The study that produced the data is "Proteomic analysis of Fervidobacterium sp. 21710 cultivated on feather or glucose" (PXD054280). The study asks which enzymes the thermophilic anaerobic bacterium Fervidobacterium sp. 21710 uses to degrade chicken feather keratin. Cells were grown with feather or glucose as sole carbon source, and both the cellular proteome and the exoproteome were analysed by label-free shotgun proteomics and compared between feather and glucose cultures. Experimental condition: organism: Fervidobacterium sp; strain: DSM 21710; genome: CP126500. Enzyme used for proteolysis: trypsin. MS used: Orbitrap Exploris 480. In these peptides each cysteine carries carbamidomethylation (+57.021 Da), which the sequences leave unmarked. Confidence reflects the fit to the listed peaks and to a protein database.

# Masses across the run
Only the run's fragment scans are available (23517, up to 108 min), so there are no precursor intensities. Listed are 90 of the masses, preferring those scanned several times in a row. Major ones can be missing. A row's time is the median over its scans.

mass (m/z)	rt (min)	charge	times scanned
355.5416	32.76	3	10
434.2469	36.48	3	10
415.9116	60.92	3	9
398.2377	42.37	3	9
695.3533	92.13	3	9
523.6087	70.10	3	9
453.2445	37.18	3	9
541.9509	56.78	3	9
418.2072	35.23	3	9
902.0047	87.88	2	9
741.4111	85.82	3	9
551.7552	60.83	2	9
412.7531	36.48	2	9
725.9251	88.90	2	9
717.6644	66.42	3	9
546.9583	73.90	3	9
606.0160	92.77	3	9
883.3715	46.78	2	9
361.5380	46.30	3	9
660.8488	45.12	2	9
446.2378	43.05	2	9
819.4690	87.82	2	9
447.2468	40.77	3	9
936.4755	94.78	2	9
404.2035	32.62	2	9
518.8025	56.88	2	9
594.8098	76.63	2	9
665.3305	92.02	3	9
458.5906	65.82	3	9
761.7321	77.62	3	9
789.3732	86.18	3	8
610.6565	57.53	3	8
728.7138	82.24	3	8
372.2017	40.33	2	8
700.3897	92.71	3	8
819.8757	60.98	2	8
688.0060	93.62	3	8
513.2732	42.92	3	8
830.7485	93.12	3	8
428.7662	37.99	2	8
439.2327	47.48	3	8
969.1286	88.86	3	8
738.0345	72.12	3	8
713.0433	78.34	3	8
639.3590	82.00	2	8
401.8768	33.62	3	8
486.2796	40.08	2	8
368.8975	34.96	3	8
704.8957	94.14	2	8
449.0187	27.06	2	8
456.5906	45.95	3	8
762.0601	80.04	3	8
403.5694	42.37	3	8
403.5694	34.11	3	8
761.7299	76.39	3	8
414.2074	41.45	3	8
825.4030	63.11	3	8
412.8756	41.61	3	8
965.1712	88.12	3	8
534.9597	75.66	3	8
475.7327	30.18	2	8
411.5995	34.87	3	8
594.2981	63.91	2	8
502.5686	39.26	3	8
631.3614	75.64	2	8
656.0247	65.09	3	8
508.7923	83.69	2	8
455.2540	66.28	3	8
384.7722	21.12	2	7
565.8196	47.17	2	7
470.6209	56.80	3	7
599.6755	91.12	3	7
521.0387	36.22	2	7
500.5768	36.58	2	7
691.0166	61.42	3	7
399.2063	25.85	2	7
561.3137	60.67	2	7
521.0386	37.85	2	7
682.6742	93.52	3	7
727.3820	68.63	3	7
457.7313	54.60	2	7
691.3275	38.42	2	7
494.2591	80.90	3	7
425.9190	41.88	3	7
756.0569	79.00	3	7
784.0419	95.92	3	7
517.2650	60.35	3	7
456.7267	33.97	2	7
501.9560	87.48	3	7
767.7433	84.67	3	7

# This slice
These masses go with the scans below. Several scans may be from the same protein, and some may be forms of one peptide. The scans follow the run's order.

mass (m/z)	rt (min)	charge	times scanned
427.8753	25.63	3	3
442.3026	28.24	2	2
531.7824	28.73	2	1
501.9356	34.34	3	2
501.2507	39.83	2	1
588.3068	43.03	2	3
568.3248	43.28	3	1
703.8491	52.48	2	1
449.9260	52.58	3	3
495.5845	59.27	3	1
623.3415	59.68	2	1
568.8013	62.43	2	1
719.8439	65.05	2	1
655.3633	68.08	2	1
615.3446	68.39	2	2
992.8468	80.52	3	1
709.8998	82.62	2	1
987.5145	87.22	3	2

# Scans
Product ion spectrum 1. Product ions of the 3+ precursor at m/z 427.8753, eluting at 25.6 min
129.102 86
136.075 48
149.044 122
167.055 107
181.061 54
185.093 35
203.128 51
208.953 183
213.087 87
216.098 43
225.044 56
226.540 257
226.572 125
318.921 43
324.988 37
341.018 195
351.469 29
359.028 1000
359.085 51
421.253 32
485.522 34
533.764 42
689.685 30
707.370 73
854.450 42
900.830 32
Match: SQPDFGPDKYK
Estimated probability: 0.90
Close rivals: none close
Matched peaks:
| m/z | ion |
|---|---|
| 707.37 | y6 |
| 854.45 | y7 |
| 533.76 | y9++ |
| 216.10 | b2 |
| 129.10 | y1-H2O |
| 136.08 | imm. Y |

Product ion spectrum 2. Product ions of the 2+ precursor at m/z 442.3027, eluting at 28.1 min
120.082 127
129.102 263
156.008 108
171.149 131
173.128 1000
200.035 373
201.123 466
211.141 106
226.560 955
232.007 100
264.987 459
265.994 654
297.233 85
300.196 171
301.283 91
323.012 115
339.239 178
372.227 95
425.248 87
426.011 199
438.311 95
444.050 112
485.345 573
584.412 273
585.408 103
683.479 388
Match: SLVVPLKK
Estimated probability: 0.85
Close rivals: none close
Matched peaks:
| m/z | ion |
|---|---|
| 485.35 | y4 |
| 584.41 | y5 |
| 683.48 | y6 |
| 201.12 | b2 |
| 129.10 | y1-H2O |
| 173.13 | a2 |
| 339.24 | internal-PLK |
| 438.31 | internal-VPLK |

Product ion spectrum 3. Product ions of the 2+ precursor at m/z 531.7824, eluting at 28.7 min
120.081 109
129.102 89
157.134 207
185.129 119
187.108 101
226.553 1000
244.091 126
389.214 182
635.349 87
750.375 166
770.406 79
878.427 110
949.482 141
Match: IAQDFVNQK
Estimated probability: 0.99
Close rivals: none close
Matched peaks:
| m/z | ion |
|---|---|
| 389.21 | y3 |
| 635.35 | y5 |
| 750.38 | y6 |
| 878.43 | y7 |
| 949.48 | y8 |
| 185.13 | b2 |
| 129.10 | y1-H2O |
| 157.13 | a2 |
| 244.09 | internal-QD |
| 120.08 | imm. F |

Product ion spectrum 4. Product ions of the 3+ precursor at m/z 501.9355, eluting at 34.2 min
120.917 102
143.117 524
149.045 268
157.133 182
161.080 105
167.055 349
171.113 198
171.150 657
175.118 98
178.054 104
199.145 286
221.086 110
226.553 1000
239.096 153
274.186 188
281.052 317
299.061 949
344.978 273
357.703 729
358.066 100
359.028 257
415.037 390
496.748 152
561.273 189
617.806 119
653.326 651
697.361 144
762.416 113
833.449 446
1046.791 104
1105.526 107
Match: VVAIEYDPNRTAR
Estimated probability: 0.99
Close rivals: none close
Matched peaks:
| m/z | ion |
|---|---|
| 175.12 | y1 |
| 357.70 | y6++ |
| 496.75 | y8++ |
| 561.27 | y9++ |
| 617.81 | y10++ |
| 653.33 | y11++ |
| 199.15 | b2 |
| 697.36 | y6-NH3 |
| 171.15 | a2 |

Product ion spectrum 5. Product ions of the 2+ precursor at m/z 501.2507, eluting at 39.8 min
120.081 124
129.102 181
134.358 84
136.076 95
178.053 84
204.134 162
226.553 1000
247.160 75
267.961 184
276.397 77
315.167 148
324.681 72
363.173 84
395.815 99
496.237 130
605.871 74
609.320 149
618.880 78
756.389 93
Match: SGTFLYEGK
Estimated probability: 0.99
Close rivals: none close
Matched peaks:
| m/z | ion |
|---|---|
| 204.13 | y2 |
| 496.24 | y4 |
| 609.32 | y5 |
| 756.39 | y6 |
| 129.10 | y1-H2O |
| 315.17 | y3-H2O |
| 120.08 | imm. F |
| 136.08 | imm. Y |

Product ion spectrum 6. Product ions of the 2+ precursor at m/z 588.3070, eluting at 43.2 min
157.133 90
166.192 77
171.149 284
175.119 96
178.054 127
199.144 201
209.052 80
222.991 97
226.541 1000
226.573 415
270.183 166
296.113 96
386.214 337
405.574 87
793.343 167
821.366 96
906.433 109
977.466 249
Match: VVAIEYDPNR
Estimated probability: 0.99
Close rivals: none close
Matched peaks:
| m/z | ion |
|---|---|
| 175.12 | y1 |
| 386.21 | y3 |
| 793.34 | y6 |
| 906.43 | y7 |
| 977.47 | y8 |
| 199.14 | b2 |
| 270.18 | b3 |
| 171.15 | a2 |

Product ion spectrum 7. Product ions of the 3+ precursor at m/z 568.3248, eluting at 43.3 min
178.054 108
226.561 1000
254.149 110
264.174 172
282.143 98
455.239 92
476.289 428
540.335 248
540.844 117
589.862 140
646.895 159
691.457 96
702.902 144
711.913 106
Match: [-17.0265]-QAVENVKPVVEVRPR
Estimated probability: 0.90
Close rivals: none close
Matched peaks:
| m/z | ion |
|---|---|
| 264.17 | y4++ |
| 476.29 | y8++ |
| 540.34 | y9++ |
| 589.86 | y10++ |
| 646.90 | y11++ |
| 282.14 | b3 |
| 702.90 | y12-NH3++ |
| 254.15 | a3 |

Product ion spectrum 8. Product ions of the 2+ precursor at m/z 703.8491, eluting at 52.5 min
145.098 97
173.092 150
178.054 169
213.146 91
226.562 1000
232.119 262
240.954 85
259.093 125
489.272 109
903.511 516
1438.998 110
Match: TASDEPGFIGSVAR
Estimated probability: 0.60
Close rivals: none close
Matched peaks:
| m/z | ion |
|---|---|
| 489.27 | y5 |
| 903.51 | y9 |
| 173.09 | b2 |
| 145.10 | a2 |

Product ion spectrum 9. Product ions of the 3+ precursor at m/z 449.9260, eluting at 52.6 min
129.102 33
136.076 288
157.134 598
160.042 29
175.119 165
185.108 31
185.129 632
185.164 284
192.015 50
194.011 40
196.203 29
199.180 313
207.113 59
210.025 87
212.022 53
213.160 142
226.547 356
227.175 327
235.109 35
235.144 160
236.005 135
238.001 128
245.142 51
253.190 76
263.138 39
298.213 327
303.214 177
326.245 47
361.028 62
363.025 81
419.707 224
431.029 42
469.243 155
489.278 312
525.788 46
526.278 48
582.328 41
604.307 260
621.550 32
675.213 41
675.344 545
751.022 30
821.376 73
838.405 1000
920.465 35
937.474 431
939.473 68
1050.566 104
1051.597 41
Match: IALLVYADGEKR
Estimated probability: 0.99
Close rivals: none close
Matched peaks:
| m/z | ion |
|---|---|
| 175.12 | y1 |
| 303.21 | y2 |
| 489.28 | y4 |
| 245.14 | y4++ |
| 604.31 | y5 |
| 675.34 | y6 |
| 838.41 | y7 |
| 419.71 | y7++ |
| 937.47 | y8 |
| 469.24 | y8++ |
| 1050.57 | y9 |
| 525.79 | y9++ |
| 582.33 | y10++ |
| 185.13 | b2 |
| 298.21 | b3 |
| 821.38 | y7-NH3 |
| 157.13 | a2 |
| 185.16 | internal-LV-CO |
| 199.18 | internal-LL-CO |
| 207.11 | internal-YA-CO |
| 213.16 | internal-LV |
| 227.18 | internal-LL |
| 235.11 | internal-YA |
| 235.14 | internal-VY-CO |
| 263.14 | internal-VY |
| 326.25 | internal-LLV |
| 136.08 | imm. Y |

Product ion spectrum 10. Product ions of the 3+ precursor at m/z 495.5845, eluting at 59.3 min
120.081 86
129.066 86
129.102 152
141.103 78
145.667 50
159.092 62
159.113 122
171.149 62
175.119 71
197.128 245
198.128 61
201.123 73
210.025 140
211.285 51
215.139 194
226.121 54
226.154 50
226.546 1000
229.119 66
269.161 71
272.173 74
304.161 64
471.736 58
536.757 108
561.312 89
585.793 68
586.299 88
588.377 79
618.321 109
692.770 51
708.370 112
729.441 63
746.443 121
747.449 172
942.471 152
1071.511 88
Match: AGSVVESFFKEER
Estimated probability: 0.99
Close rivals: none close
Matched peaks:
| m/z | ion |
|---|---|
| 175.12 | y1 |
| 304.16 | y2 |
| 708.37 | y5 |
| 942.47 | y7 |
| 471.74 | y7++ |
| 1071.51 | y8 |
| 585.79 | y9++ |
| 129.07 | b2 |
| 120.08 | imm. F |
| 586.30 | y9++ iso1 |

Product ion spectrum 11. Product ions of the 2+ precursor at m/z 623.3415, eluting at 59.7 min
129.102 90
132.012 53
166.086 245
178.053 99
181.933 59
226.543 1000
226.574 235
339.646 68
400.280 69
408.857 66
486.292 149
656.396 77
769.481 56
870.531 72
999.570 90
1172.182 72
Match: VM[+15.9949]ETLGLPIEK
Estimated probability: 0.80
Close rivals: VM[+15.9949]ETLGLPLEK, probability 0.15
Matched peaks (first sequence):
| m/z | ion |
|---|---|
| 486.29 | y4 |
| 656.40 | y6 |
| 769.48 | y7 |
| 870.53 | y8 |
| 999.57 | y9 |
| 129.10 | y1-H2O |

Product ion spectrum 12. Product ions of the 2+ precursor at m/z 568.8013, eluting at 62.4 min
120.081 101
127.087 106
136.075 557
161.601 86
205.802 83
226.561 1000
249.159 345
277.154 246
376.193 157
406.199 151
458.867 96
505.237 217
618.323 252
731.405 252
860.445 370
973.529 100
Match: YLELLESGGR
Estimated probability: 0.99
Close rivals: none close
Matched peaks:
| m/z | ion |
|---|---|
| 376.19 | y4 |
| 505.24 | y5 |
| 618.32 | y6 |
| 731.41 | y7 |
| 860.45 | y8 |
| 973.53 | y9 |
| 277.15 | b2 |
| 406.20 | b3 |
| 249.16 | a2 |
| 136.08 | imm. Y |

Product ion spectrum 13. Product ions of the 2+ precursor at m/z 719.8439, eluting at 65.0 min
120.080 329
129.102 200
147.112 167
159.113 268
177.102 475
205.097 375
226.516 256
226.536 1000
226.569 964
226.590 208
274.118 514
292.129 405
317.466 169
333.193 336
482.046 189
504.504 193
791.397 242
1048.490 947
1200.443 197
Match: GFSVGAEAGAQMWK
Estimated probability: 0.90
Close rivals: none close
Matched peaks:
| m/z | ion |
|---|---|
| 147.11 | y1 |
| 333.19 | y2 |
| 791.40 | y7 |
| 1048.49 | y10 |
| 205.10 | b2 |
| 292.13 | b3 |
| 129.10 | y1-H2O |
| 274.12 | b3-H2O |
| 177.10 | a2 |
| 120.08 | imm. F |

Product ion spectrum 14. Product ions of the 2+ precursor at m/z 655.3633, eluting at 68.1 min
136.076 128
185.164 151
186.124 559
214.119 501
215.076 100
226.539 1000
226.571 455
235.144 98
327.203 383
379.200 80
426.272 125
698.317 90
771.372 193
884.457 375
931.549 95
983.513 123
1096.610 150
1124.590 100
Match: NVLVIGTYAMTK
Estimated probability: 0.90
Close rivals: none close
Matched peaks:
| m/z | ion |
|---|---|
| 379.20 | y3 |
| 771.37 | y7 |
| 884.46 | y8 |
| 983.51 | y9 |
| 1096.61 | y10 |
| 214.12 | b2 |
| 327.20 | b3 |
| 426.27 | b4 |
| 186.12 | a2 |
| 136.08 | imm. Y |

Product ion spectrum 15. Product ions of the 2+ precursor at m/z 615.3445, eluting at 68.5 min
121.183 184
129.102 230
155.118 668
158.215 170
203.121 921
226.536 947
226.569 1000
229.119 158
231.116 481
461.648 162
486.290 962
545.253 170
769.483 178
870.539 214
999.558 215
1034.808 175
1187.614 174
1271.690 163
Match: VMETLGLPIEK
Estimated probability: 0.75
Close rivals: VMETLGLPLEK, probability 0.15
Matched peaks (first sequence):
| m/z | ion |
|---|---|
| 486.29 | y4 |
| 769.48 | y7 |
| 870.54 | y8 |
| 999.56 | y9 |
| 231.12 | b2 |
| 129.10 | y1-H2O |
| 203.12 | a2 |

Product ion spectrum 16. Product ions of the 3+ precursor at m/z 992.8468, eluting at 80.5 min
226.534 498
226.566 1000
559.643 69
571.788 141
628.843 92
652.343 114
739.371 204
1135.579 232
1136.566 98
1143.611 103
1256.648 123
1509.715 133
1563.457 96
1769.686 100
Match: IGM[+15.9949]KPEEIDLIIVGTDTPEAVSPPDAPR
Estimated probability: 0.60
Close rivals: none close
Matched peaks:
| m/z | ion |
|---|---|
| 652.34 | y6 |
| 739.37 | y7 |
| 1135.58 | y11 |
| 1509.72 | y15 |
| 571.79 | b10++ |

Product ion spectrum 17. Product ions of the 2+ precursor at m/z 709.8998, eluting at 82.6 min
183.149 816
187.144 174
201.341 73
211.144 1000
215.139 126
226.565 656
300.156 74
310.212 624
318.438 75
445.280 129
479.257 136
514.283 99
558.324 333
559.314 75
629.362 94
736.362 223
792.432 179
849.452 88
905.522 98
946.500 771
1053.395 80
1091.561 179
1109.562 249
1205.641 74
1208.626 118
Match: LTLADIYAPISNK
Estimated probability: 0.99
Close rivals: none close
Matched peaks:
| m/z | ion |
|---|---|
| 558.32 | y5 |
| 629.36 | y6 |
| 792.43 | y7 |
| 905.52 | y8 |
| 1091.56 | y10 |
| 215.14 | b2 |
| 514.28 | b5 |
| 310.21 | b3-H2O |
| 187.14 | a2 |
| 300.16 | internal-LAD |

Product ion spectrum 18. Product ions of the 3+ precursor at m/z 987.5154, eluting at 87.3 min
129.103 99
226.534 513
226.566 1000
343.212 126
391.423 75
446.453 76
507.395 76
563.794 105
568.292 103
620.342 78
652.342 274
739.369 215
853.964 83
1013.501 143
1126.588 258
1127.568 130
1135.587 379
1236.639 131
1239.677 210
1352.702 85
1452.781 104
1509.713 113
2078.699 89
Match: IGMKPEEIDLIIVGTDTPEAVSPPDAPR
Estimated probability: 0.90
Close rivals: none close
Matched peaks:
| m/z | ion |
|---|---|
| 343.21 | y3 |
| 652.34 | y6 |
| 739.37 | y7 |
| 1135.59 | y11 |
| 568.29 | y11++ |
| 1236.64 | y12 |
| 1509.71 | y15 |
| 1013.50 | b9 |
| 1126.59 | b10 |
| 563.79 | b10++ |
| 1239.68 | b11 |
| 620.34 | b11++ |
| 853.96 | b16-H2O++ |

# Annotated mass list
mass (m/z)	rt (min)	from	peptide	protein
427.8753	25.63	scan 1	SQPDFGPDKYK	Uncharacterized protein (A0A7V4NFF4)
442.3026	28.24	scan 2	SLVVPLKK	rplB
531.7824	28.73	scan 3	IAQDFVNQK	DegV family protein (A0A172T206)
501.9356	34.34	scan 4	VVAIEYDPNRTAR	rplB
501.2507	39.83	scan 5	SGTFLYEGK	purC
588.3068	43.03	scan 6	VVAIEYDPNR	rplB
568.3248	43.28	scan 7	[-17.0265]-QAVENVKPVVEVRPR	rpsG
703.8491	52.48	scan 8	TASDEPGFIGSVAR (uncertain)	Ketoacyl-ACP synthase III (A0A832MUL0), if the peptide is right
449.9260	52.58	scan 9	IALLVYADGEKR	rplB
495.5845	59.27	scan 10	AGSVVESFFKEER	Peptidase M3 (A0A172T132)
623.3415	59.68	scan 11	VM[+15.9949]ETLGLPIEK (I or L uncertain)	Ketoacyl-ACP synthase III (A0A832MUL0)
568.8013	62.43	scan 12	YLELLESGGR	Peptidase M3 (A0A172T132)
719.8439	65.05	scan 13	GFSVGAEAGAQMWK	Uncharacterized protein (A0A7V4NFF4)
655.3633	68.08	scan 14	NVLVIGTYAMTK	Ketoacyl-ACP synthase III (A0A832MUL0)
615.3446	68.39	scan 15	VMETLGLPIEK (I or L uncertain)	Ketoacyl-ACP synthase III (A0A832MUL0)
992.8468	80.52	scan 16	IGM[+15.9949]KPEEIDLIIVGTDTPEAVSPPDAPR (uncertain)	Ketoacyl-ACP synthase III (A0A832MUL0), if the peptide is right
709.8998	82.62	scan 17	LTLADIYAPISNK	Peptidase M3 (A0A172T132)
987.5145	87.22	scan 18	IGMKPEEIDLIIVGTDTPEAVSPPDAPR	Ketoacyl-ACP synthase III (A0A832MUL0)

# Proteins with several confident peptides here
- Scans 1 and 13: 2 peptides of Uncharacterized protein (ENT78_04500, A0A7V4NFF4, Fervidobacterium pennivorans). These scans cover residues 210-223 and 269-279 of its 390 residues.
- Scans 2, 4, 6 and 9: 4 peptides of Large ribosomal subunit protein uL2 (rplB, A0A172T0T5, Fervidobacterium pennivorans). These scans cover residues 32-39 and 79-103 of its 275 residues.
- Scans 10, 12 and 17: 3 peptides of Peptidase M3 (JM64_00710, A0A172T132, Fervidobacterium pennivorans). These scans cover residues 279-291, 315-327 and 529-538 of its 578 residues.
- Scans 11, 14, 15 and 18: 3 peptides of Ketoacyl-ACP synthase III (ENL60_00545, A0A832MUL0, Fervidobacterium pennivorans). These scans cover residues 68-95, 137-148 and 262-272 of its 327 residues. Scans 8 and 16 may belong here too.